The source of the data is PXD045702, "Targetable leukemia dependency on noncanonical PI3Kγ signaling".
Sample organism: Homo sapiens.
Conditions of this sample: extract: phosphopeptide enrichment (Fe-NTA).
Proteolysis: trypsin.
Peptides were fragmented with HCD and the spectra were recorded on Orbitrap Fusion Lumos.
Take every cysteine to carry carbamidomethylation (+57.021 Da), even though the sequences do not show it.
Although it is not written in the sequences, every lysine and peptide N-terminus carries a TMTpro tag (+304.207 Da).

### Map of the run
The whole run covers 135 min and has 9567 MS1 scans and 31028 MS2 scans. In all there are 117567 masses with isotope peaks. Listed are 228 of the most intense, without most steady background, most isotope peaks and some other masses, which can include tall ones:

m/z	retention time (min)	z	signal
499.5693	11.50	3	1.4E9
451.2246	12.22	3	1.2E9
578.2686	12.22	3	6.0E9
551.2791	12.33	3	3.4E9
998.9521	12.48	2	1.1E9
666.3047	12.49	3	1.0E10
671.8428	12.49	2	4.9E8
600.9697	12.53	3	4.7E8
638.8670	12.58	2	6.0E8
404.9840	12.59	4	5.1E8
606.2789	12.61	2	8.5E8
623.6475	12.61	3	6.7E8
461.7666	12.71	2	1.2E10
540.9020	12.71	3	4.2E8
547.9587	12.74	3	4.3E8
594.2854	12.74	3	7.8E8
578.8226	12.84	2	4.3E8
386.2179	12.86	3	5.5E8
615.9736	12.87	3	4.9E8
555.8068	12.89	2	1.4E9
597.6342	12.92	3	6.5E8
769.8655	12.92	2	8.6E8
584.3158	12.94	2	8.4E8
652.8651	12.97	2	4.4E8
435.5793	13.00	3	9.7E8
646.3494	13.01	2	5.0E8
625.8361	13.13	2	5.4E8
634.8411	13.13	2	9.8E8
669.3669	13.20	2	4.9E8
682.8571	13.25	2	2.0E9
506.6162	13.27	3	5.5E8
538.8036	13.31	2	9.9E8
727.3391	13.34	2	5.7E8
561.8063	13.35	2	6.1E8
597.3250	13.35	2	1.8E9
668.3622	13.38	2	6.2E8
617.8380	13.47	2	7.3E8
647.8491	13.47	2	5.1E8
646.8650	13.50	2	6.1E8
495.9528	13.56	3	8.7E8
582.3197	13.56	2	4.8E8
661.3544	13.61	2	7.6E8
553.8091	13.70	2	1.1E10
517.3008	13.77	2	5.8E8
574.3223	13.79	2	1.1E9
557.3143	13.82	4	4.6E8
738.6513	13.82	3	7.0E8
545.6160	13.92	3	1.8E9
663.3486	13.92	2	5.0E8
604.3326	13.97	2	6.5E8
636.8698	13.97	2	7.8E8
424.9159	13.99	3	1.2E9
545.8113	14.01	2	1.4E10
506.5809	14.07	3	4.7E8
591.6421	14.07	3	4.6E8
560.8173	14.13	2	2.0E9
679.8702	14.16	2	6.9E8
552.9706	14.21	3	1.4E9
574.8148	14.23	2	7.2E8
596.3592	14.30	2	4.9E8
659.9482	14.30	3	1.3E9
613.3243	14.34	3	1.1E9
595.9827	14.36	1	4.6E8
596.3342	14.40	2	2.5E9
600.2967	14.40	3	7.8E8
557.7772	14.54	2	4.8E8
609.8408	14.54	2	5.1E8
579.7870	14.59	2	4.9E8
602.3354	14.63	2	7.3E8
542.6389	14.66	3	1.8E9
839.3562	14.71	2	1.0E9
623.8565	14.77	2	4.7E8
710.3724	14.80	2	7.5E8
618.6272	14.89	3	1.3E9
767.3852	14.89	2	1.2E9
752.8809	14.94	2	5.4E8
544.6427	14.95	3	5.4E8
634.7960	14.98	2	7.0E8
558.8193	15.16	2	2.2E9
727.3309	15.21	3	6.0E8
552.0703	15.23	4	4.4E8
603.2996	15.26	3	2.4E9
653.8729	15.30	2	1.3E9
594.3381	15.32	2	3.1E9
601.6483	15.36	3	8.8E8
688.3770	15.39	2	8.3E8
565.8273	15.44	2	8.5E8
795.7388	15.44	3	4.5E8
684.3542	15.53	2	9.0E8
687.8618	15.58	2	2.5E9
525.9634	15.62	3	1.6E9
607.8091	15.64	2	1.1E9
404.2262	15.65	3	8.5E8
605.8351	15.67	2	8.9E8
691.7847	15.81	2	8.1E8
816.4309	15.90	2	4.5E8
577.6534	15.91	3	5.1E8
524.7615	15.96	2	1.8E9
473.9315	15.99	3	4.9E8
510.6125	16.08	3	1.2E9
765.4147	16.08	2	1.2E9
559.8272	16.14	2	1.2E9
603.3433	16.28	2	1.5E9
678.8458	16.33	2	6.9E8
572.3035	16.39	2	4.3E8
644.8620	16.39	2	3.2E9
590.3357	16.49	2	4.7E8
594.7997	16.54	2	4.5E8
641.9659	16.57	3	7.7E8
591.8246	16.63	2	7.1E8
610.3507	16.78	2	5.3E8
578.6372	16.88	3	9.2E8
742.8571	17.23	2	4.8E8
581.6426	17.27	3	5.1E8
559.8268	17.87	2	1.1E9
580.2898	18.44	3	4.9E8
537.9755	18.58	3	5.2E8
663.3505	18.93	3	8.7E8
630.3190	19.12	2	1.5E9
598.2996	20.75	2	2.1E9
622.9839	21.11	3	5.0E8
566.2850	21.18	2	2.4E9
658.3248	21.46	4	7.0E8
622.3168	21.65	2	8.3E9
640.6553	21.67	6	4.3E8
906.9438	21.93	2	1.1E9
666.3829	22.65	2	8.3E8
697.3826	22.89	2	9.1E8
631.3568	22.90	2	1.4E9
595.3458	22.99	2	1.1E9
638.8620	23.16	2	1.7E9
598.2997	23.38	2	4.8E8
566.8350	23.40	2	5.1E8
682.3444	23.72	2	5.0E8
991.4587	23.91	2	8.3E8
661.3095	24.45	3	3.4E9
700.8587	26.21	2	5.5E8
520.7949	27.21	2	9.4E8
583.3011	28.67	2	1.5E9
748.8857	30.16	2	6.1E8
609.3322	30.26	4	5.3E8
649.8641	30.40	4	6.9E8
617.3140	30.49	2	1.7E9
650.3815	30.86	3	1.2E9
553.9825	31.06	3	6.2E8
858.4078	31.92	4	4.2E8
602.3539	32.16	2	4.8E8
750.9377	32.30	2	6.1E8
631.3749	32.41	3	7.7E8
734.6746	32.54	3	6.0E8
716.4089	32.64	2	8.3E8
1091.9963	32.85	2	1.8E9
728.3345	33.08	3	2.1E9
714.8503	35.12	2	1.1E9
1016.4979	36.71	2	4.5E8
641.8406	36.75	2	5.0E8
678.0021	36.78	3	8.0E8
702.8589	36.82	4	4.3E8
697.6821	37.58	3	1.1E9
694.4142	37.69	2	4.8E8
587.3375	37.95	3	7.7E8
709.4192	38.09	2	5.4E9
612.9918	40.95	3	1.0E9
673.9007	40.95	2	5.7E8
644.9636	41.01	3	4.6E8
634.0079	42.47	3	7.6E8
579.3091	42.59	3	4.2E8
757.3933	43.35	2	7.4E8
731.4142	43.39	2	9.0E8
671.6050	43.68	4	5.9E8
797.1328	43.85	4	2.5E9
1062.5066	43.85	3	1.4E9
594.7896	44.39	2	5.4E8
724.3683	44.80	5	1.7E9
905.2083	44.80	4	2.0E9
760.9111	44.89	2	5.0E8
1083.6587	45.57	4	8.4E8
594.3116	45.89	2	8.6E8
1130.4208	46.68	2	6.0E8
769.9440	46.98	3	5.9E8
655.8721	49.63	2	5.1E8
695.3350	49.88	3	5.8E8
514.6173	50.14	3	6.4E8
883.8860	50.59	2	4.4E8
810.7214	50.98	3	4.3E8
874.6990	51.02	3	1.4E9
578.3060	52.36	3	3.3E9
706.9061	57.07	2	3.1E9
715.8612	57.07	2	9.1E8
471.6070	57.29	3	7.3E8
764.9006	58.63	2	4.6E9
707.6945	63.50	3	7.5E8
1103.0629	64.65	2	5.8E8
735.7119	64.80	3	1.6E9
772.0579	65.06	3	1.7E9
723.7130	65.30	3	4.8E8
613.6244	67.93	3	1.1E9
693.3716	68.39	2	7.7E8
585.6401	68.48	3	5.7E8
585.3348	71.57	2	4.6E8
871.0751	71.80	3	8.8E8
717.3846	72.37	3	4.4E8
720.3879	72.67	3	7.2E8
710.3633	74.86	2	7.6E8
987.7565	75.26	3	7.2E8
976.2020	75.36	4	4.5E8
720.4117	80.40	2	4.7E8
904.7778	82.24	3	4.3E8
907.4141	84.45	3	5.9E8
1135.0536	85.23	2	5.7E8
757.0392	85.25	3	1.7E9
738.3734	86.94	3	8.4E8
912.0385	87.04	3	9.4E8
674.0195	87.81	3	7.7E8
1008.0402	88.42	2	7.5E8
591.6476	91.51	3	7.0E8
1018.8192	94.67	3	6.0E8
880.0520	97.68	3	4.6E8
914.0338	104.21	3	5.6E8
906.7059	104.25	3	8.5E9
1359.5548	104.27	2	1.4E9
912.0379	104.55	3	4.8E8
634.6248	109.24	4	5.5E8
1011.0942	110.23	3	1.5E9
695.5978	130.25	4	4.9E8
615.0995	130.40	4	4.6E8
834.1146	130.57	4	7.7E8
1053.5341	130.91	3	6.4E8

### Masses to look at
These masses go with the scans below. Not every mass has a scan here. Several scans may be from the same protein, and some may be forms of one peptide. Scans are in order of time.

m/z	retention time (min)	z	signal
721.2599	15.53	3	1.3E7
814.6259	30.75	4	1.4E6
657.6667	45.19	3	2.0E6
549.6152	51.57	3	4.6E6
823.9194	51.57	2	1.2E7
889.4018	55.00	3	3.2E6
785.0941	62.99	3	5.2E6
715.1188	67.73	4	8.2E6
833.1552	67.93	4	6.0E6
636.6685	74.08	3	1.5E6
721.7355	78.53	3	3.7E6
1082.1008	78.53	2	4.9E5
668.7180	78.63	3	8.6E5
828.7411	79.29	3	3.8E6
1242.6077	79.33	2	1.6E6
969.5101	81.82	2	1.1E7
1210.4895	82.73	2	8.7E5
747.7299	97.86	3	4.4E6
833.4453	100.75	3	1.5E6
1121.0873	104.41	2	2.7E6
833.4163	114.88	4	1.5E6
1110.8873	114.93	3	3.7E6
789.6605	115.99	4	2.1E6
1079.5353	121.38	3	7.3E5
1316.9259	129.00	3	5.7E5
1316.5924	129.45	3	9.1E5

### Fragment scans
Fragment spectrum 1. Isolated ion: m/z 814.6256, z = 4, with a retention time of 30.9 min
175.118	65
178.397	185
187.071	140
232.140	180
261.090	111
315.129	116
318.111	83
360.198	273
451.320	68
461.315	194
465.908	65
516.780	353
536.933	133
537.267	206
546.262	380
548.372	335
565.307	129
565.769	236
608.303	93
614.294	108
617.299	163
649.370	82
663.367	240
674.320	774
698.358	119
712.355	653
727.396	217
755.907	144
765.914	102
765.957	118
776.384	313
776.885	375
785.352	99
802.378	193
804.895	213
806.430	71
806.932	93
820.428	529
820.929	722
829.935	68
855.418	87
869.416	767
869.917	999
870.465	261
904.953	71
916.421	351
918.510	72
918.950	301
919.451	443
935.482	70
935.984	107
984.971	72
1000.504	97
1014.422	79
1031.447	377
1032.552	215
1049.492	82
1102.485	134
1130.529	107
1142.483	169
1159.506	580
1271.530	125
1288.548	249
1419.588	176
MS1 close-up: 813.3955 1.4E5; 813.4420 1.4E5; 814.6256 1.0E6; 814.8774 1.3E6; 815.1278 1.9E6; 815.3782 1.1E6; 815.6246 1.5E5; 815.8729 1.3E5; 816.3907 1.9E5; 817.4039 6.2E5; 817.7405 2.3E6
Ions assigned: 869.92 = b12++ isotope; 674.32 = y7+; 869.42 = b12++; 820.93 = b12-H3PO4++ isotope; 712.36 = b9++; 1159.51 = y12+; 820.43 = b12-H3PO4++; 919.45 = b13++ isotope; 546.26 = y5+; 1031.45 = y10+; 776.89 = b10++ isotope; 516.78 = b6-H3PO4++; 916.42 = y9+; 776.38 = b10++; 918.95 = b13++; 360.20 = y3+; 1288.55 = y13+; 663.37 = b9-H3PO4++; 565.77 = b6++; 727.40 = b10-H3PO4++; 1032.55 = b6-H3PO4+; 804.90 = b11++; 461.32 = b1+; 802.38 = y8+; 232.14 = y2+; 1419.59 = y14+; 1142.48 = y12-NH3+; 617.30 = y6+; 755.91 = b11-H3PO4++; 187.07 = int GE; 1102.49 = y11+; 565.31 = b7-H3PO4++; 1271.53 = y13-NH3+; 315.13 = int QGE; 261.09 = int ME; 614.29 = b7++; 935.98 = b14-H3PO4++ isotope; 1130.53 = b6+; 785.35 = y8-NH3+; 608.30 = int PPVQGE; 318.11 = int MEG; 1014.42 = y10-NH3+; 918.51 = b5-H3PO4+; 935.48 = b14-H3PO4++; 175.12 = y1+
Peptide: RPQYS[+79.9663]NPPVQGEVMEGADNQGAGEQGR [99%]
Protein: Y-box-binding protein 1 (YBX1, P67809)

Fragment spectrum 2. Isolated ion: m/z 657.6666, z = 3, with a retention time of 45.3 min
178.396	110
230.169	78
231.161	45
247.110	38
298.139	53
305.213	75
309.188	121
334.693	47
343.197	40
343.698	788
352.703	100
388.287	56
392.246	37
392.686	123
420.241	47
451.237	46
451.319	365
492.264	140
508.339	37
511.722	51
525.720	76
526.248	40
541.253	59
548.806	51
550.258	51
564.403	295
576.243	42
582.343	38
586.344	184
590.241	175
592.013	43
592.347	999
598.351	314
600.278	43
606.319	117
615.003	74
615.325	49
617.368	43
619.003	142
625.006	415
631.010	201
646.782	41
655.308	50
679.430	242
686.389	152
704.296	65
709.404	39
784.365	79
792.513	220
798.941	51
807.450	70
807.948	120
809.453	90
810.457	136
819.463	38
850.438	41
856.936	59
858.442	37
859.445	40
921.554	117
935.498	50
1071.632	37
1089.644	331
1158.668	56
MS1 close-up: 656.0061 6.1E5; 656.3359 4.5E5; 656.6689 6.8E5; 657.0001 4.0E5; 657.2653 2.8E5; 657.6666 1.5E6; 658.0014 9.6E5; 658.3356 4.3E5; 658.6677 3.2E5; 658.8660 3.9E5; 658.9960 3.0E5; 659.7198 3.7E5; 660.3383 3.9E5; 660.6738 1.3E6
Ions assigned: 625.01 = p-H3PO4+++; 451.32 = y1+; 1089.64 = y7+; 564.40 = y2+; 679.43 = y3+; 792.51 = y4+; 590.24 = b7++; 392.69 = b4-H3PO4++; 309.19 = b3-H3PO4++; 921.55 = y5+; 784.37 = b4-H3PO4+; 525.72 = b6++; 305.21 = cleaved tag; 704.30 = b9++; 541.25 = b7-H3PO4++; 1158.67 = y8-H3PO4+; 298.14 = int PAE; 655.31 = b9-H3PO4++; 231.16 = b1++; 617.37 = b3-H3PO4+; 646.78 = b8++; 526.25 = int PAELD; 1071.63 = y7-H2O+
Peptide: RSS[+79.9663]S[+79.9663]PAELDLK [75%] or RS[+79.9663]SS[+79.9663]PAELDLK [25%]
Positional isomers that this scan does not fully resolve.
Protein: Ral GTPase-activating protein subunit alpha-2 (RALGAPA2, Q2PPJ7)

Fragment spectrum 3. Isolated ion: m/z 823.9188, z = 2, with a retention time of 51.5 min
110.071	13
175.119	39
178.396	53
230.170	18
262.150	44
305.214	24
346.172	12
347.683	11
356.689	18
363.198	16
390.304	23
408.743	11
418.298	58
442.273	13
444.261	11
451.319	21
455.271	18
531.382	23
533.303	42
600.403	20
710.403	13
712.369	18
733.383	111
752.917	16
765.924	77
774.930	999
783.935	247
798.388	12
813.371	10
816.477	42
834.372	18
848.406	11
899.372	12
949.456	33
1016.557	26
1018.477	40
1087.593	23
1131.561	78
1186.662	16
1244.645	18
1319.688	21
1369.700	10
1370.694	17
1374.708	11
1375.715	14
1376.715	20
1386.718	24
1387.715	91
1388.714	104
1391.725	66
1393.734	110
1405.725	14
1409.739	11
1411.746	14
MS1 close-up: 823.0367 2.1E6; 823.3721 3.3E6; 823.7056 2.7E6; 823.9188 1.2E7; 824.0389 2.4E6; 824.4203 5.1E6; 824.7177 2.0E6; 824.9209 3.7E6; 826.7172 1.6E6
Ions assigned: 774.93 = p-H3PO4++; 733.38 = y7+; 1131.56 = y11-H3PO4+; 418.30 = b1+; 533.30 = y5+; 816.48 = b5-H3PO4+; 1018.48 = y10-H3PO4+; 175.12 = y1+; 949.46 = y9+; 1016.56 = b7-H3PO4+; 305.21 = cleaved tag; 390.30 = a1+; 531.38 = b2+; 1087.59 = b8-H3PO4+; 600.40 = b3-H3PO4+; 1186.66 = b9-H3PO4+; 363.20 = y3+; 346.17 = y3-NH3+; 444.26 = y4-H2O+; 848.41 = y8+
Peptide: LLS[+79.9663]TDAEAVSTR [98%]
Protein: Transcription initiation factor TFIID subunit 7 (TAF7, Q15545)

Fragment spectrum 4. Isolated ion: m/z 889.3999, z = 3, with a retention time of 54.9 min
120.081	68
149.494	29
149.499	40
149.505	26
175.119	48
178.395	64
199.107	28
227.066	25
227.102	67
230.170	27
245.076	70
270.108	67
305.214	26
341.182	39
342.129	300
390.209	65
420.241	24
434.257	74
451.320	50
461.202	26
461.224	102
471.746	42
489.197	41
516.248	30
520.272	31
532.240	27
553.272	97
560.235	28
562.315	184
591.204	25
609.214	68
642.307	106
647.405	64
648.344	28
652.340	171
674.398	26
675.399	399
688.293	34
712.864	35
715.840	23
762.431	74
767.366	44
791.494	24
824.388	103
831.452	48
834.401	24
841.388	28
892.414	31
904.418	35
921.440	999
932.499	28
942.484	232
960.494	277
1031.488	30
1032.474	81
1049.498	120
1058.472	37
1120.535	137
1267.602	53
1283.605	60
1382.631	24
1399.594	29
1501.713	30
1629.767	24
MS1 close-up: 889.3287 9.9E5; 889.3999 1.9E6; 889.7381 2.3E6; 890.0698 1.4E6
Ions assigned: 921.44 = y8+; 675.40 = b3+; 342.13 = int PED; 960.49 = b6-H3PO4+; 562.32 = b2+; 652.34 = y5+; 1120.54 = y10+; 1049.50 = y9+; 824.39 = y7+; 461.22 = y8++; 553.27 = y4+; 1032.47 = y9-NH3+; 434.26 = b1+; 762.43 = b4+; 245.08 = int ED; 120.08 = immonium F; 270.11 = int PGD; 227.10 = int EP; 390.21 = y3+; 647.41 = a3+; 1267.60 = y11+; 831.45 = b5-H3PO4+; 175.12 = y1+; 767.37 = y6+; 489.20 = int PEDF; 1058.47 = b6+; 904.42 = y8-NH3+; 688.29 = int PEDFAQ; 1031.49 = y9-H2O+; 516.25 = y9-H2O++; 1399.59 = b9+; 199.11 = int EP-CO; 560.24 = int PEDFA; 532.24 = int PGDVY; 305.21 = cleaved tag; 227.07 = int ED-H2O; 1382.63 = y12+
Peptide: EQISS[+79.9663]EPEDFAQPGDVYSQR [98%]
Protein: Zinc finger protein 407 (ZNF407, Q9C0G0)

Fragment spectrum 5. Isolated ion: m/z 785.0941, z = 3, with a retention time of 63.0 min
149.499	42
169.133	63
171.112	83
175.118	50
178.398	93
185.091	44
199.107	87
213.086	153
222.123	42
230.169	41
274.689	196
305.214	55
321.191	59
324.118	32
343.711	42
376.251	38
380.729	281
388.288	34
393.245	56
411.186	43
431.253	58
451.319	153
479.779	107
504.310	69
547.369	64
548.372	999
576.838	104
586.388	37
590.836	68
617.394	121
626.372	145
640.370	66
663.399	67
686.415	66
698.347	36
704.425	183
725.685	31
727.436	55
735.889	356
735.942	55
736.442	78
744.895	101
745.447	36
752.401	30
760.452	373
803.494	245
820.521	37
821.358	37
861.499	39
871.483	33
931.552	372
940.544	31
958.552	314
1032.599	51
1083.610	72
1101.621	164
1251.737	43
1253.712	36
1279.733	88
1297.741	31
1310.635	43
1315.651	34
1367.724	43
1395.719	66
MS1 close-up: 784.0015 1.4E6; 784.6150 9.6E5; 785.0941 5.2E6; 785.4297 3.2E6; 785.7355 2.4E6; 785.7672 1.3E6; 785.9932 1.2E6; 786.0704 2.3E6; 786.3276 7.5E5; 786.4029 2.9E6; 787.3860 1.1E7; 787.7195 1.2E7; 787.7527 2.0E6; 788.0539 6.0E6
Ions assigned: 548.37 = y2+; 760.45 = y4+; 931.55 = b6+; 958.55 = y6+; 380.73 = y4++; 803.49 = b5+; 274.69 = y2++; 704.43 = b4+; 1101.62 = b8-H3PO4+; 213.09 = int PD; 451.32 = y1+; 617.39 = b3+; 479.78 = y6++; 199.11 = int PT; 171.11 = int PT-CO; 504.31 = b2+; 663.40 = y3+; 686.42 = b4-H2O+; 1395.72 = b10+; 431.25 = y5++; 305.21 = cleaved tag; 1032.60 = b7+; 185.09 = int PD-CO; 1367.72 = a10+; 411.19 = int PTPD; 861.50 = y5+; 376.25 = b1+; 1297.74 = b10-H3PO4+; 940.54 = y6-H2O+
Peptide: AQLSVQTS[+79.9663]PVPTPDPK [99%]
Protein: Synaptojanin-1 (SYNJ1, O43426)

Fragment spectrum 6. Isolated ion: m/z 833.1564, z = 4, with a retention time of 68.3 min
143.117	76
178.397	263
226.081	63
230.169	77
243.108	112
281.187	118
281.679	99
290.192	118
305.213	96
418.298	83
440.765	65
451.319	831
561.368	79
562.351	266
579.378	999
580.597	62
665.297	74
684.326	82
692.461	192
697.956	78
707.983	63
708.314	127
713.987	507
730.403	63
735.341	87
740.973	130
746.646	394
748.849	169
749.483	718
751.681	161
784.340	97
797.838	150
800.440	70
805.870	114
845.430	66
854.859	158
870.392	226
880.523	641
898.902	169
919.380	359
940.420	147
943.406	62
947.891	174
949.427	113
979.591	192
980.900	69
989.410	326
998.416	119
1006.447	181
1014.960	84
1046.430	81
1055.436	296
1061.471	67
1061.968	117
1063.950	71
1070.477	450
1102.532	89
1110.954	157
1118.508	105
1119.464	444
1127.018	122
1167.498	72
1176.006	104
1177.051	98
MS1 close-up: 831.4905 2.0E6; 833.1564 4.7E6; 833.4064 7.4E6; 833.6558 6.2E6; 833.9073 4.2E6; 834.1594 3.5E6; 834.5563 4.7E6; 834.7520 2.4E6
Ions assigned: 579.38 = y2+; 451.32 = y1+; 749.48 = y4+; 880.52 = y5+; 1070.48 = b16-H3PO4++; 1119.46 = b16++; 919.38 = b12++; 989.41 = b14-H2O++; 1055.44 = b15++; 562.35 = y2-NH3+; 870.39 = b12-H3PO4++; 692.46 = y3+; 979.59 = y6+; 1006.45 = b15-H3PO4++; 947.89 = b13++; 748.85 = b10-H3PO4++; 898.90 = b13-H3PO4++; 854.86 = b11++; 1110.95 = b16-NH3++; 797.84 = b10++; 1127.02 = b17-H3PO4++; 998.42 = b14++; 290.19 = y2++; 805.87 = b11-H3PO4++; 949.43 = b14-H3PO4++; 243.11 = int NQ; 1176.01 = b17++; 281.68 = y2-NH3++; 305.21 = cleaved tag; 1102.53 = b7-H3PO4+; 418.30 = b1+; 684.33 = b9-H3PO4++; 1046.43 = b15-H2O++; 561.37 = y2-H2O+; 1167.50 = b17-NH3++; 845.43 = b5-H3PO4+; 440.77 = y5++; 730.40 = b4-H3PO4+; 943.41 = b5+
Peptide: LNES[+79.9663]DEQHQENEGTNQLVMGIQK [99%]
Protein: Transcription initiation factor TFIID subunit 7 (TAF7, Q15545)

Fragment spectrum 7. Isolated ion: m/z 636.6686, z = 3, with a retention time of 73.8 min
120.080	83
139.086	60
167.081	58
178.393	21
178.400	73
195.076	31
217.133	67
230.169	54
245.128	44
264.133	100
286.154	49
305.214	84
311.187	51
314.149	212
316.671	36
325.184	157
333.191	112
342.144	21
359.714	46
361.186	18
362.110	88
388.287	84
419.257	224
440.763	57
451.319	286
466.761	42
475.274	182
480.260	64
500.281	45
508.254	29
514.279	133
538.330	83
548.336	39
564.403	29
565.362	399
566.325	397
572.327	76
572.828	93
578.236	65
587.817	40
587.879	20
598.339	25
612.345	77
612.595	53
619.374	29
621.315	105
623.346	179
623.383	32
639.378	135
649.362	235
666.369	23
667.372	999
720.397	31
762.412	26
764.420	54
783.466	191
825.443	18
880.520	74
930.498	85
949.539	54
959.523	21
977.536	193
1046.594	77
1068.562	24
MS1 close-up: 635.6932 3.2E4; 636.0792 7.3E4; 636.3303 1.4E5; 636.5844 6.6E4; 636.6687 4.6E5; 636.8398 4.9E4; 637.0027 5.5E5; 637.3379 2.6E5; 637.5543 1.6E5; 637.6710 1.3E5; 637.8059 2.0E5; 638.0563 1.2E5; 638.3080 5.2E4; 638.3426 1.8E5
Ions assigned: 667.37 = b3+; 565.36 = y2+; 566.33 = b2+; 451.32 = y1+; 649.36 = b3-H2O+; 419.26 = b1+; 783.47 = y4+; 475.27 = y6-H3PO4++; 639.38 = a3+; 621.32 = y8++; 572.83 = y8-H3PO4++ isotope; 362.11 = int PPS[+79.9663]; 930.50 = b6-H3PO4+; 305.21 = cleaved tag; 538.33 = a2+; 120.08 = immonium F; 1046.59 = y7-H3PO4+; 572.33 = y8-H3PO4++; 880.52 = y5+; 217.13 = int PF-CO; 440.76 = y5++; 764.42 = b4+; 949.54 = y6-H3PO4+; 245.13 = int PF; 548.34 = y2-NH3+; 619.37 = y3-NH3+
Peptide: NFTPPS[+79.9663]PFANK [99%]
Protein: Ubinuclein-1 (UBN1, Q9NPG3)

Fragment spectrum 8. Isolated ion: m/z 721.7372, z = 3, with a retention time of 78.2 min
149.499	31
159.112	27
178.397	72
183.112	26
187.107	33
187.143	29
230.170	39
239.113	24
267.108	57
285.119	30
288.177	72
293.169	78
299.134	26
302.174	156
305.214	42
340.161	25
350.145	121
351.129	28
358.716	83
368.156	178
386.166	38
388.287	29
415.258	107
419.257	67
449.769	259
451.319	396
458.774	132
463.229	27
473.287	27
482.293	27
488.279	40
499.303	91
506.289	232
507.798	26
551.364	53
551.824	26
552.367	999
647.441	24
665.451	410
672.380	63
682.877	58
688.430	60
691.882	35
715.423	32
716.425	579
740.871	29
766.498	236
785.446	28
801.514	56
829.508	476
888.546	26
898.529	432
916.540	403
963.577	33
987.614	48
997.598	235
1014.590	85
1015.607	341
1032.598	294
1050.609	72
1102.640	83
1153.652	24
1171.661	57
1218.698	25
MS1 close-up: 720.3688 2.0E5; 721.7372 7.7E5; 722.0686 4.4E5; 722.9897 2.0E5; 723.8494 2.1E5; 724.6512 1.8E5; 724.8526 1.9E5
Ions assigned: 552.37 = y2+; 716.43 = b4+; 829.51 = b5+; 898.53 = b6-H2O+; 665.45 = y3+; 916.54 = b6+; 451.32 = y1+; 1015.61 = b7+; 766.50 = y4+; 997.60 = b7-H2O+; 506.29 = b2+; 1102.64 = b8+; 1050.61 = y7-H3PO4+; 419.26 = b1+; 688.43 = a4+; 1171.66 = b9-H3PO4+; 801.51 = a5+; 987.61 = a7+; 305.21 = cleaved tag; 488.28 = b2-H2O+; 187.11 = int SV; 963.58 = y6-H3PO4+; 482.29 = y6-H3PO4++; 159.11 = int SV-CO; 888.55 = a6+; 647.44 = y3-H2O+
Peptide: NSPLLSVSS[+79.9663]QTITK [99%]
Protein: RING finger protein 214 (RNF214, Q8ND24)

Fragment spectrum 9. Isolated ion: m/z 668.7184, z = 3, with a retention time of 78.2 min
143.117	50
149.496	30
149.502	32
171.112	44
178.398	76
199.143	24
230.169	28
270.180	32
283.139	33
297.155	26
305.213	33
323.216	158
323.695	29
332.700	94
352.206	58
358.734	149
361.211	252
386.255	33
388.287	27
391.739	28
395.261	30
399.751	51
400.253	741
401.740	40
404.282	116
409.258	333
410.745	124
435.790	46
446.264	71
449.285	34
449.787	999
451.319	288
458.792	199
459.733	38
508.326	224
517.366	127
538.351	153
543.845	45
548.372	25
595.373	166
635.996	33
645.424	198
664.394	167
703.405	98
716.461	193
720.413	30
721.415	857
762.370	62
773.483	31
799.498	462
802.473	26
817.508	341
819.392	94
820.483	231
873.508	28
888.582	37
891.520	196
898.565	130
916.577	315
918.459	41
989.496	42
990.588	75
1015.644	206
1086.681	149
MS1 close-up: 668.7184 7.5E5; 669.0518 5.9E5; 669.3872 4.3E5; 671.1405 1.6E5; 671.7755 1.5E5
Ions assigned: 721.42 = y5-H3PO4+; 799.50 = b5-H2O+; 817.51 = b5+; 916.58 = b6+; 451.32 = y1+; 361.21 = y5-H3PO4++; 820.48 = y6-H3PO4+; 1015.64 = b7+; 645.42 = b3+; 891.52 = y7-H3PO4+; 716.46 = b4+; 664.39 = y4-H3PO4+; 595.37 = y3+; 538.35 = y2+; 1086.68 = b8+; 898.57 = b6-H2O+; 517.37 = b2+; 410.75 = y6-H3PO4++; 404.28 = b1+; 332.70 = y4-H3PO4++; 819.39 = y5+; 990.59 = y8-H3PO4+; 446.26 = y7-H3PO4++; 762.37 = y4+; 143.12 = int VA-CO; 171.11 = int VA; 989.50 = y7+; 918.46 = y6+; 459.73 = y6++; 888.58 = a6+; 305.21 = cleaved tag; 270.18 = int VVA; 199.14 = int VV
Peptide: VLQATVVAVGS[+79.9663]GSK [99%]
Protein: 10 kDa heat shock protein, mitochondrial (HSPE1, P61604)

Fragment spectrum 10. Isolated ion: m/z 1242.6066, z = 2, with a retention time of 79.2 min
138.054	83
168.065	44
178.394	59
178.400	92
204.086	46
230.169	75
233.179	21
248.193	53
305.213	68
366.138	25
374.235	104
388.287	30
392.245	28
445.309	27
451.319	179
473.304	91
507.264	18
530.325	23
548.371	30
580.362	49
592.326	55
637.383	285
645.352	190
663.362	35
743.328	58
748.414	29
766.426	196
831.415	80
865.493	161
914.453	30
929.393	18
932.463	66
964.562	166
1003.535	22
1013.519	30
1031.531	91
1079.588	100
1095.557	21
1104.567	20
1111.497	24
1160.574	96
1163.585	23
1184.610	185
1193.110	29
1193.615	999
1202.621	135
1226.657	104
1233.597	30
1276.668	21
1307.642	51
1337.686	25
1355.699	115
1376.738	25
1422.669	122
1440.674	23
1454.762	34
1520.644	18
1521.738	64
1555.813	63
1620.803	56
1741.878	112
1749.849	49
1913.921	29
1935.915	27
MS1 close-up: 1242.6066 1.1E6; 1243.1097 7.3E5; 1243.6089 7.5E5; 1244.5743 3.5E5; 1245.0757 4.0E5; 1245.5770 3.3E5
Ions assigned: 1193.62 = p-H3PO4++; 637.38 = y3+; 766.43 = y4+; 645.35 = b4-H3PO4+; 451.32 = y1+; 964.56 = y6+; 865.49 = y5+; 1422.67 = b11-H3PO4+; 1355.70 = y9+; 1741.88 = y13+; 1226.66 = y8+; 1079.59 = y7+; 1160.57 = b9-H3PO4+; 1031.53 = b8-H3PO4+; 473.30 = b2-H3PO4+; 831.42 = b6-H3PO4+; 305.21 = cleaved tag; 932.46 = b7-H3PO4+; 1521.74 = b12-H3PO4+; 1555.81 = y11+; 743.33 = b4+; 1620.80 = b13-H3PO4+; 1307.64 = b10-H3PO4+; 1749.85 = b14-H3PO4+; 580.36 = y2+; 1454.76 = y10+; 1233.60 = p-H2O++; 1913.92 = y15+; 748.41 = y4-H2O+; 1935.92 = b16-H3PO4+; 1337.69 = y9-H2O+; 1111.50 = b8-H2O+; 530.33 = b3-H3PO4+; 1520.64 = b11+; 929.39 = b6+
Peptide: S[+79.9663]VGDGETVEFDVVEGEK [99%]
Protein: Y-box-binding protein 1 (YBX1, P67809) (or a close relative)

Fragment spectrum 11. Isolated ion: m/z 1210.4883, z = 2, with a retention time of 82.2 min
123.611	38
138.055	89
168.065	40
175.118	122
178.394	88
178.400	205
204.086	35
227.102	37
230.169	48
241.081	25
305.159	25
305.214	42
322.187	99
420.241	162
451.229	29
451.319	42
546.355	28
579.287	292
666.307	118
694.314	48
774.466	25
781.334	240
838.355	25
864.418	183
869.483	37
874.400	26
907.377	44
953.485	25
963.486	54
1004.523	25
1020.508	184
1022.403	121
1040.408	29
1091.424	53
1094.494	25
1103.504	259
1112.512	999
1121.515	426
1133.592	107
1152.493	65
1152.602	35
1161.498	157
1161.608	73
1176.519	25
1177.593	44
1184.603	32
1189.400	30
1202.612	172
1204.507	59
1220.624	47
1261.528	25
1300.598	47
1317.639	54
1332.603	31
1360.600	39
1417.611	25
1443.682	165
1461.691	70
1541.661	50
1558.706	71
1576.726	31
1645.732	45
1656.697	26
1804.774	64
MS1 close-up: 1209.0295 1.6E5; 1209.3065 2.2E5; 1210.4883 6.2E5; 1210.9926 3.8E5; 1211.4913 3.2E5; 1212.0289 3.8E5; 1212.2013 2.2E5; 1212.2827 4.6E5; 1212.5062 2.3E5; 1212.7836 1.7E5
Ions assigned: 579.29 = y4+; 781.33 = b4+; 1020.51 = y9+; 864.42 = y7+; 1202.61 = y11-H3PO4+; 420.24 = b1+; 1161.50 = p-H3PO4++; 175.12 = y1+; 1022.40 = b7-H3PO4+; 666.31 = b3+; 1133.59 = y10+; 322.19 = y2+; 1317.64 = y12-H3PO4+; 963.49 = y8+; 1541.66 = y14-H3PO4+; 694.31 = y5+; 1300.60 = y11+; 907.38 = b6-H3PO4+; 305.21 = cleaved tag; 1189.40 = b8-H3PO4+; 451.23 = y3+; 1656.70 = y15-H3PO4+; 838.36 = b5+; 305.16 = y2-NH3+
Peptide: DMDDGS[+79.9663]DS[+79.9663]LGVGLDQEFR [99%]
Protein: Ubinuclein-1 (UBN1, Q9NPG3)

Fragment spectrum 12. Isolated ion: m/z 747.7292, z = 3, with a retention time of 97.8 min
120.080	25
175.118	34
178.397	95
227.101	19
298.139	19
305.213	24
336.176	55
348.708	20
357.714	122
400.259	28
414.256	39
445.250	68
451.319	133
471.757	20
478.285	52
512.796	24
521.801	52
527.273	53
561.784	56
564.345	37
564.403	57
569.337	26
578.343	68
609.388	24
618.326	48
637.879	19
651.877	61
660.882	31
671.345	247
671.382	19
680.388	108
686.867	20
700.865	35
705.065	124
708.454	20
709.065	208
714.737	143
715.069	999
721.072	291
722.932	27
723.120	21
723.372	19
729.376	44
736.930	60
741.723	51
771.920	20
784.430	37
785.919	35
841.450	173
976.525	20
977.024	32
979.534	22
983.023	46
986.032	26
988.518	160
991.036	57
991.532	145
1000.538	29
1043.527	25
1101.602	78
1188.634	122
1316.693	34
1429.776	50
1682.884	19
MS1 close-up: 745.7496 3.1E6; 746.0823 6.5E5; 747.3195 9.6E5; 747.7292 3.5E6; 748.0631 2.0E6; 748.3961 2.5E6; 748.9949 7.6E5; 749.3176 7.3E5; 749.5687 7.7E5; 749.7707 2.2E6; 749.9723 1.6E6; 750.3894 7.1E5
Ions assigned: 715.07 = p-H3PO4+++; 671.35 = y7+; 841.45 = y9+; 988.52 = y10+; 1188.63 = y12+; 357.71 = b4-H3PO4++; 680.39 = b10-H3PO4++; 1101.60 = y11+; 445.25 = y5+; 578.34 = b8-H3PO4++; 651.88 = b9-H3PO4++; 736.93 = b11-H3PO4++; 561.78 = b7-H2O++; 336.18 = y7++; 527.27 = b6++; 521.80 = b7-H3PO4++; 478.29 = b6-H3PO4++; 741.72 = p-H2O+++; 1429.78 = y14+; 618.33 = b8-H2O++; 729.38 = b10++; 414.26 = b5-H3PO4++; 784.43 = y8+; 700.87 = b9++; 785.92 = b11++; 175.12 = y1+; 1316.69 = y13+; 120.08 = immonium F; 305.21 = cleaved tag; 1682.88 = y17-H3PO4+; 227.10 = int PE; 298.14 = int PEA
Peptide: RPSS[+79.9663]LQSLFGLPEAAGAR [85%] or RPS[+79.9663]SLQSLFGLPEAAGAR [15%]
Positional isomers that this scan does not fully resolve.
Protein: Homeobox protein cut-like 1 (CUX1, P39880)

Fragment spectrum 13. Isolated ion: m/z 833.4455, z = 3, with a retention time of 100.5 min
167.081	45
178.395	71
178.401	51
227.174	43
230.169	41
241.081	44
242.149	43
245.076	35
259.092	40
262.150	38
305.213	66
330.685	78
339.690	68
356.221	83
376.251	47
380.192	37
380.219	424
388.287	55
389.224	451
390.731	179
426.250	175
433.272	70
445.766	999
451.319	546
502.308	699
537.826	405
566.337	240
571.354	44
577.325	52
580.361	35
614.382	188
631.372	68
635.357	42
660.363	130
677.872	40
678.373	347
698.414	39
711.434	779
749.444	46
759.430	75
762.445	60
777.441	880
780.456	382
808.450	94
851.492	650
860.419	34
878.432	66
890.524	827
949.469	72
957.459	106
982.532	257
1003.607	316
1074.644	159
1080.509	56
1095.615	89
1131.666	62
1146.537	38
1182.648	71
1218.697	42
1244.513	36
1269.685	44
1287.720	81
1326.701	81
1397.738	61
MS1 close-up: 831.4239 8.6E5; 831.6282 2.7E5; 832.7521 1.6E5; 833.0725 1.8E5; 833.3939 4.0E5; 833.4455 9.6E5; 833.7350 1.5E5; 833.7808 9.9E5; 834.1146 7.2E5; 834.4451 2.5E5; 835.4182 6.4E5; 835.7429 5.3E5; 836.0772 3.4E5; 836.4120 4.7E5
Ions assigned: 777.44 = b6+; 890.52 = b7+; 711.43 = y3+; 851.49 = y5-H3PO4+; 451.32 = y1+; 780.46 = y4-H3PO4+; 678.37 = b5+; 1003.61 = b8+; 982.53 = y6-H3PO4+; 614.38 = y2+; 390.73 = y4-H3PO4++; 426.25 = y5-H3PO4++; 1074.64 = b9+; 660.36 = b5-H2O+; 1095.62 = y7-H3PO4+; 356.22 = y3++; 1287.72 = b12-H2O+; 1326.70 = y10-H3PO4+; 759.43 = b6-H2O+; 949.47 = y5+; 1182.65 = y8-H3PO4+; 433.27 = b2+; 305.21 = cleaved tag; 878.43 = y4+; 1131.67 = b10+; 1397.74 = y11-H3PO4+; 1080.51 = y6+; 577.33 = b4+; 749.44 = a6+; 1269.69 = y9-H3PO4+; 227.17 = int LL; 242.15 = int LAG; 1218.70 = b11+; 860.42 = y4-H2O+
Peptide: GASGTVLLAGSSLMAS[+79.9663]PYK [99%]
Protein: Ubinuclein-1 (UBN1, Q9NPG3)

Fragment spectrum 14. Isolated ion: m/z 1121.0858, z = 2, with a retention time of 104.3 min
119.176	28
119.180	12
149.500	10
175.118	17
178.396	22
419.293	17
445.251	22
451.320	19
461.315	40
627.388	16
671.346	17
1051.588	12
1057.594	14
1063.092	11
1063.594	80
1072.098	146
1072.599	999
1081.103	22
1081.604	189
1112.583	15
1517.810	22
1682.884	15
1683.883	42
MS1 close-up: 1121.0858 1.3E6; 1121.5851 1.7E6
The same neutral mass as scan 12, at another charge, but 6 min later. A modification may sit on another residue here, which would move the fragments between the two sites. The peaks in common include that scan's y1+, y5+ and y7+.
Ions assigned: 1072.10 = p-H3PO4++; 461.32 = b1+; 445.25 = y5+; 671.35 = y7+; 175.12 = y1+; 627.39 = b3-H3PO4+; 1112.58 = p-NH3++; 1682.88 = y17-H3PO4+
Peptide: RPS[+79.9663]SLQSLFGLPEAAGAR [55%] or RPSS[+79.9663]LQSLFGLPEAAGAR [20%] or RPSSLQS[+79.9663]LFGLPEAAGAR [15%]
Positional isomers that this scan does not fully resolve.
Protein: Homeobox protein cut-like 1 (CUX1, P39880)

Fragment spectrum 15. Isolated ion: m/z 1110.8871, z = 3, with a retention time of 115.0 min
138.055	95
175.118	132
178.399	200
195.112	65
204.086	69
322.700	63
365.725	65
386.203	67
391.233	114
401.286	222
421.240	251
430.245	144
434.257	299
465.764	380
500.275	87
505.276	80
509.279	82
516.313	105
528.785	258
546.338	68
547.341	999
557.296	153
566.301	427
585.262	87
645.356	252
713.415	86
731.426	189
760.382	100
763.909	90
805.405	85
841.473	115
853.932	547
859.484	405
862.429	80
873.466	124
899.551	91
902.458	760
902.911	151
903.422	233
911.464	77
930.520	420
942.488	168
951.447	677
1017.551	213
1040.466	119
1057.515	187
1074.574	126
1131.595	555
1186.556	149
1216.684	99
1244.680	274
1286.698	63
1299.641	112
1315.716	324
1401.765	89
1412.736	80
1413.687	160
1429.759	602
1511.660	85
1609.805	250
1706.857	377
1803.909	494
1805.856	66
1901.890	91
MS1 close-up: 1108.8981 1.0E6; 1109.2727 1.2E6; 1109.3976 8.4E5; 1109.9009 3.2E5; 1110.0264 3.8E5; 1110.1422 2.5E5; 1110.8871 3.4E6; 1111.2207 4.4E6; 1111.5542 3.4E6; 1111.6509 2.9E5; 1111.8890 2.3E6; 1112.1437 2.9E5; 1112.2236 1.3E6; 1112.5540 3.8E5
Ions assigned: 547.34 = b2+; 902.46 = y16-H3PO4++; 951.45 = y16++; 1429.76 = b12+; 1131.60 = b9+; 853.93 = y15-H3PO4++; 1803.91 = y16-H3PO4+; 930.52 = b6+; 859.48 = b5+; 1706.86 = y15-H3PO4+; 1315.72 = b11+; 434.26 = b1+; 1244.68 = b10+; 645.36 = y5+; 1609.81 = y14-H3PO4+; 401.29 = y3+; 1017.55 = b7+; 731.43 = b4+; 1057.52 = y9-H3PO4+; 942.49 = y8-H3PO4+; 1413.69 = y12-H3PO4+; 1186.56 = y10-H3PO4+; 175.12 = y1+; 1074.57 = b8+; 873.47 = y7+; 1040.47 = y8+; 841.47 = b5-H2O+; 391.23 = int PPPV; 1299.64 = y11-H3PO4+; 516.31 = y4+; 760.38 = y6+; 1216.68 = a10+; 1901.89 = y16+; 1401.77 = a12+; 713.42 = b4-H2O+; 805.41 = y14-H3PO4++; 1511.66 = y12+; 505.28 = int PPPVN; 1412.74 = b12-NH3+; 195.11 = int PP
Peptide: ELPSQASGGLANPPPVNLEDS[+79.9663]LDEDLIR [99%]
Protein: Ubinuclein-1 (UBN1, Q9NPG3)

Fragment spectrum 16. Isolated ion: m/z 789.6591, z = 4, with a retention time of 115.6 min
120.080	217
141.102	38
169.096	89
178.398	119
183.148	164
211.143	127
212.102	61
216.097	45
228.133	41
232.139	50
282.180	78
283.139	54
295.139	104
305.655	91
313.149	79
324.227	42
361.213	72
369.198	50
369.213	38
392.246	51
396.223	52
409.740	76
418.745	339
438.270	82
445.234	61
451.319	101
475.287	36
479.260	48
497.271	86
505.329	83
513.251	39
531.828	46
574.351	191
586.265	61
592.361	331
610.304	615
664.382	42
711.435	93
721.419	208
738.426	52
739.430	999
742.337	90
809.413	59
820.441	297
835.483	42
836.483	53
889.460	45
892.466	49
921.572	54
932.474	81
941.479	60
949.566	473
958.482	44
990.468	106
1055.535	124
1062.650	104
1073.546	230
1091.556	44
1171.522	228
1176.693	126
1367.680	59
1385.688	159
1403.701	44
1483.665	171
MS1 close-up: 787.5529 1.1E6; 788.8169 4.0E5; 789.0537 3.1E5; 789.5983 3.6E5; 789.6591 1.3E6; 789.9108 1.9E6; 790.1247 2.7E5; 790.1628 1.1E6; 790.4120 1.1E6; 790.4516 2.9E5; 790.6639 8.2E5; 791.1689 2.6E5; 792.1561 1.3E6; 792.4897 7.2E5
Ions assigned: 739.43 = b4+; 610.30 = y6+; 949.57 = b6+; 592.36 = b3+; 820.44 = y8+; 1073.55 = y11-H3PO4+; 1171.52 = y11+; 120.08 = immonium F; 721.42 = b4-H2O+; 574.35 = b3-H2O+; 1483.67 = y14+; 183.15 = int PI-CO; 1385.69 = y14-H3PO4+; 211.14 = int PI; 1176.69 = b8+; 990.47 = y19++; 295.14 = int SQP-H2O; 1062.65 = b7+; 711.44 = a4+; 305.66 = y6++; 742.34 = y14++; 169.10 = int PA; 497.27 = int PALSQ; 505.33 = b2+; 438.27 = int PILN; 313.15 = int SQP; 282.18 = int PAL; 212.10 = int NP; 586.27 = y11++; 445.23 = y9-H3PO4++; 941.48 = y19-H3PO4++; 283.14 = int NPA; 921.57 = a6+; 836.48 = b5+; 396.22 = int LNPA; 392.25 = b1+; 232.14 = y2+; 369.20 = y3+; 216.10 = int SQ; 889.46 = y9-H3PO4+; 324.23 = int PIL; 228.13 = int LN; 513.25 = y5+; 141.10 = int PA-CO; 369.21 = int PALS
Peptide: SLSFPILNPALSQPSQPSS[+79.9663]PLPGSHGR [99%]
Protein: RING finger protein 214 (RNF214, Q8ND24)

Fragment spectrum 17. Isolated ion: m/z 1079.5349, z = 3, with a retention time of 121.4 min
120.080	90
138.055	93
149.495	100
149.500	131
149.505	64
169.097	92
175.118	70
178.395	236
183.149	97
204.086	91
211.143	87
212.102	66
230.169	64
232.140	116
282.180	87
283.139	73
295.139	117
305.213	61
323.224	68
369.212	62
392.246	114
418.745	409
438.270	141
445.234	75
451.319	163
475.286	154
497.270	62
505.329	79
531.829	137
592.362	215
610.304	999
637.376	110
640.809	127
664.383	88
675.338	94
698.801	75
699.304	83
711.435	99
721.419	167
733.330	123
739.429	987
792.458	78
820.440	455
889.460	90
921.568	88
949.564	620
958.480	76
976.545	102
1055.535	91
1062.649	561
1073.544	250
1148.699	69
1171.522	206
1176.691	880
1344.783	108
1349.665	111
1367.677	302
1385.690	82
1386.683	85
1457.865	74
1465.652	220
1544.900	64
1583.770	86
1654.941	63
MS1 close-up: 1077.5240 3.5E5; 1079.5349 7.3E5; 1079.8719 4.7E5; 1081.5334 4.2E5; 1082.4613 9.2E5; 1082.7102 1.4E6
Ions assigned: 610.30 = y6+; 739.43 = b4+; 1176.69 = b8+; 949.56 = b6+; 1062.65 = b7+; 820.44 = y8+; 1465.65 = y14-H3PO4+; 592.36 = b3+; 1171.52 = y11+; 721.42 = b4-H2O+; 438.27 = int PILN; 733.33 = y14-H3PO4++; 232.14 = y2+; 392.25 = b1+; 1344.78 = b10+; 711.44 = a4+; 183.15 = int PI-CO; 169.10 = int PA; 120.08 = immonium F; 889.46 = y9-H3PO4+; 921.57 = a6+; 282.18 = int PAL; 211.14 = int PI; 505.33 = b2+; 445.23 = y9-H3PO4++; 1457.87 = b11+; 283.14 = int NPA; 175.12 = y1+; 1148.70 = a8+; 212.10 = int NP; 1544.90 = b12+; 1654.94 = b13-H2O+; 497.27 = int PALSQ; 369.21 = int PALS; 305.21 = cleaved tag
Peptide: SLSFPILNPALSQPS[+79.9663]QPSS[+79.9663]PLPGSHGR selected as M+1 [95%]
Protein: RING finger protein 214 (RNF214, Q8ND24)

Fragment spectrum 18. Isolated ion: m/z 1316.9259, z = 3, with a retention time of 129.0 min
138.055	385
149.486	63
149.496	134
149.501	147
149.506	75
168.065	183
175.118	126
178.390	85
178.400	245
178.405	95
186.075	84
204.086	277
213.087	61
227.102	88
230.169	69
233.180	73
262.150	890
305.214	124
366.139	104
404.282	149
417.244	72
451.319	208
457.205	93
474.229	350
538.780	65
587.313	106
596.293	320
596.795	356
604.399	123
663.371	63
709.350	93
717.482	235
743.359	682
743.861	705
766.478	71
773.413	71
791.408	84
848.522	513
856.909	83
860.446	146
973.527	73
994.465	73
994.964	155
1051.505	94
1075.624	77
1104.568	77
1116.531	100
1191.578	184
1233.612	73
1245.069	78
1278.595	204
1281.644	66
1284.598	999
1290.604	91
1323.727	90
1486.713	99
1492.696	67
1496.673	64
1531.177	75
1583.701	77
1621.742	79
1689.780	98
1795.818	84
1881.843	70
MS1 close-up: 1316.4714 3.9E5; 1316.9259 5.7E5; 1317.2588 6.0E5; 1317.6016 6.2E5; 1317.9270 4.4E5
Ions assigned: 262.15 = y2+; 743.86 = b10-H3PO4++ isotope; 743.36 = b10-H3PO4++; 596.80 = b7++ isotope; 474.23 = y4+; 596.29 = b7++; 1191.58 = b7+; 994.96 = b14-H3PO4++ isotope; 404.28 = b1+; 860.45 = y8+; 175.12 = y1+; 305.21 = cleaved tag; 587.31 = y5+; 457.21 = y4-NH3+; 791.41 = b4+; 1583.70 = b10+; 1104.57 = y10+; 994.47 = b14-H3PO4++; 973.53 = y9+; 1233.61 = y11+; 773.41 = y7+; 538.78 = b6++
Peptide: VEEEERDPQS[+79.9663]PEFEIEEEEEMLSSVIPDSR selected as M+1 [90%] or VEEEERDPQ[+0.9840]S[+79.9663]PEFEIEEEEEMLSSVIPDSR [10%]
The 1 Da shift has two readings: isotope or deamidation.
Protein: Myb/SANT-like DNA-binding domain-containing protein 4 (MSANTD4, Q8NCY6)

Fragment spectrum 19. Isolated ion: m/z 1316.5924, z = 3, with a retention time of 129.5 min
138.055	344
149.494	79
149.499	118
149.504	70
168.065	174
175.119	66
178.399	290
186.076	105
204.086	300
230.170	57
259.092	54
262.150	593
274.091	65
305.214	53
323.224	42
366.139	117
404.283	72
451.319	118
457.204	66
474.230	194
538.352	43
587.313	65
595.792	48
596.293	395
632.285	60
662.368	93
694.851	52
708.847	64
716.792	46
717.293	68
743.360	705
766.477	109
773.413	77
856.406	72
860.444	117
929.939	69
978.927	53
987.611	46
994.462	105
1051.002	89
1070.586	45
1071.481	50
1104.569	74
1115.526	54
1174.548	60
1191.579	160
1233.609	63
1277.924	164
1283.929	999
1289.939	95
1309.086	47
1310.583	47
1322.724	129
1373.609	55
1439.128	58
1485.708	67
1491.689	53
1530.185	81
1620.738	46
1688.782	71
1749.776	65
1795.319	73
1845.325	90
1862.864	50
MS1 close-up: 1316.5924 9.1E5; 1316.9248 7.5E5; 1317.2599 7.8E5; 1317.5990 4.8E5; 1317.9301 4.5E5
Ions assigned: 1283.93 = p-H3PO4+++; 743.36 = b10-H3PO4++; 262.15 = y2+; 596.29 = b7++; 474.23 = y4+; 1191.58 = b7+; 860.44 = y8+; 994.46 = b14-H3PO4++; 662.37 = b3+; 1051.00 = b15-H3PO4++; 1530.19 = y26-H3PO4++; 773.41 = y7+; 1104.57 = y10+; 404.28 = b1+; 856.41 = b12-H3PO4++; 1688.78 = b26-H3PO4++; 929.94 = b13-H3PO4++; 1485.71 = b10-H3PO4+; 175.12 = y1+; 457.20 = y4-NH3+; 1749.78 = y15+; 587.31 = y5+; 708.85 = b9++; 1233.61 = y11+; 1174.55 = b7-NH3+; 1439.13 = b21-H3PO4++; 1373.61 = b20-H3PO4++; 259.09 = int EE; 1115.53 = b16-H3PO4++; 305.21 = cleaved tag; 1491.69 = y13+; 978.93 = b13++; 1862.86 = y16+; 1310.58 = p-H2O+++; 1309.09 = b19-H3PO4++; 1620.74 = y14+
Peptide: VEEEERDPQS[+79.9663]PEFEIEEEEEMLSSVIPDSR [99%]
Protein: Myb/SANT-like DNA-binding domain-containing protein 4 (MSANTD4, Q8NCY6)

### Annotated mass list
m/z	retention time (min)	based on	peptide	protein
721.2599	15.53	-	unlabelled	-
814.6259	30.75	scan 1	RPQYS[+79.9663]NPPVQGEVMEGADNQGAGEQGR	YBX1
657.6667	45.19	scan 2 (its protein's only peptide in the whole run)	RSS[+79.9663]S[+79.9663]PAELDLK (site uncertain)	RALGAPA2 (rests on one peptide)
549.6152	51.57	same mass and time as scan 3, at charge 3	LLS[+79.9663]TDAEAVSTR	TAF7
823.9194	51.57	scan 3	LLS[+79.9663]TDAEAVSTR	TAF7
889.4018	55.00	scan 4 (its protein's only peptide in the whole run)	EQISS[+79.9663]EPEDFAQPGDVYSQR	ZNF407 (rests on one peptide)
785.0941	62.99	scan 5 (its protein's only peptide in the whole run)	AQLSVQTS[+79.9663]PVPTPDPK	SYNJ1 (rests on one peptide)
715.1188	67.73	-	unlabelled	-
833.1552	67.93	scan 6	LNES[+79.9663]DEQHQENEGTNQLVMGIQK	TAF7
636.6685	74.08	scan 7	NFTPPS[+79.9663]PFANK	UBN1
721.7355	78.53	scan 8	NSPLLSVSS[+79.9663]QTITK	RNF214
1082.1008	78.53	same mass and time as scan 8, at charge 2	NSPLLSVSS[+79.9663]QTITK	RNF214
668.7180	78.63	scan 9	VLQATVVAVGS[+79.9663]GSK	HSPE1
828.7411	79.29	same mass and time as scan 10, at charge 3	S[+79.9663]VGDGETVEFDVVEGEK	YBX1 (or a close relative)
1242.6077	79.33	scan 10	S[+79.9663]VGDGETVEFDVVEGEK	YBX1 (or a close relative)
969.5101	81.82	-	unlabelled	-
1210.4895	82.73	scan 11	DMDDGS[+79.9663]DS[+79.9663]LGVGLDQEFR	UBN1
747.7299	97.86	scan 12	RPSS[+79.9663]LQSLFGLPEAAGAR (site uncertain)	CUX1
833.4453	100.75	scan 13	GASGTVLLAGSSLMAS[+79.9663]PYK	UBN1
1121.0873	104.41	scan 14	RPS[+79.9663]SLQSLFGLPEAAGAR (site uncertain)	CUX1
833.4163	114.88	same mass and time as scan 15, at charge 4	ELPSQASGGLANPPPVNLEDS[+79.9663]LDEDLIR	UBN1
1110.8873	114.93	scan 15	ELPSQASGGLANPPPVNLEDS[+79.9663]LDEDLIR	UBN1
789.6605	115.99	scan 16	SLSFPILNPALSQPSQPSS[+79.9663]PLPGSHGR	RNF214
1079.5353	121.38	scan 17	SLSFPILNPALSQPS[+79.9663]QPSS[+79.9663]PLPGSHGR selected as M+1	RNF214
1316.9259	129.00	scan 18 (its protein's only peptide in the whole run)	VEEEERDPQS[+79.9663]PEFEIEEEEEMLSSVIPDSR selected as M+1	MSANTD4 (rests on one peptide)
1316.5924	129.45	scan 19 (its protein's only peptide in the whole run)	VEEEERDPQS[+79.9663]PEFEIEEEEEMLSSVIPDSR	MSANTD4 (rests on one peptide)

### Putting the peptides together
- Scans 1 and 10: 2 peptides of Y-box-binding protein 1 (YBX1, P67809). These scans cover residues 102-118 and 205-231 of its 324 residues. 1 of the peptides could also come from a close relative.
- Scans 3 and 6: 2 peptides of Transcription initiation factor TFIID subunit 7 (TAF7, Q15545). These scans cover residues 169-180 and 261-283 of its 349 residues.
- Scans 7, 11, 13 and 15: 4 peptides of Ubinuclein-1 (UBN1, Q9NPG3). These scans cover residues 331-348, 640-667, 816-826 and 1010-1028 of its 1134 residues.
- Scans 8, 16 and 17: 2 peptides of RING finger protein 214 (RNF214, Q8ND24). These scans cover residues 46-59 and 483-509 of its 703 residues.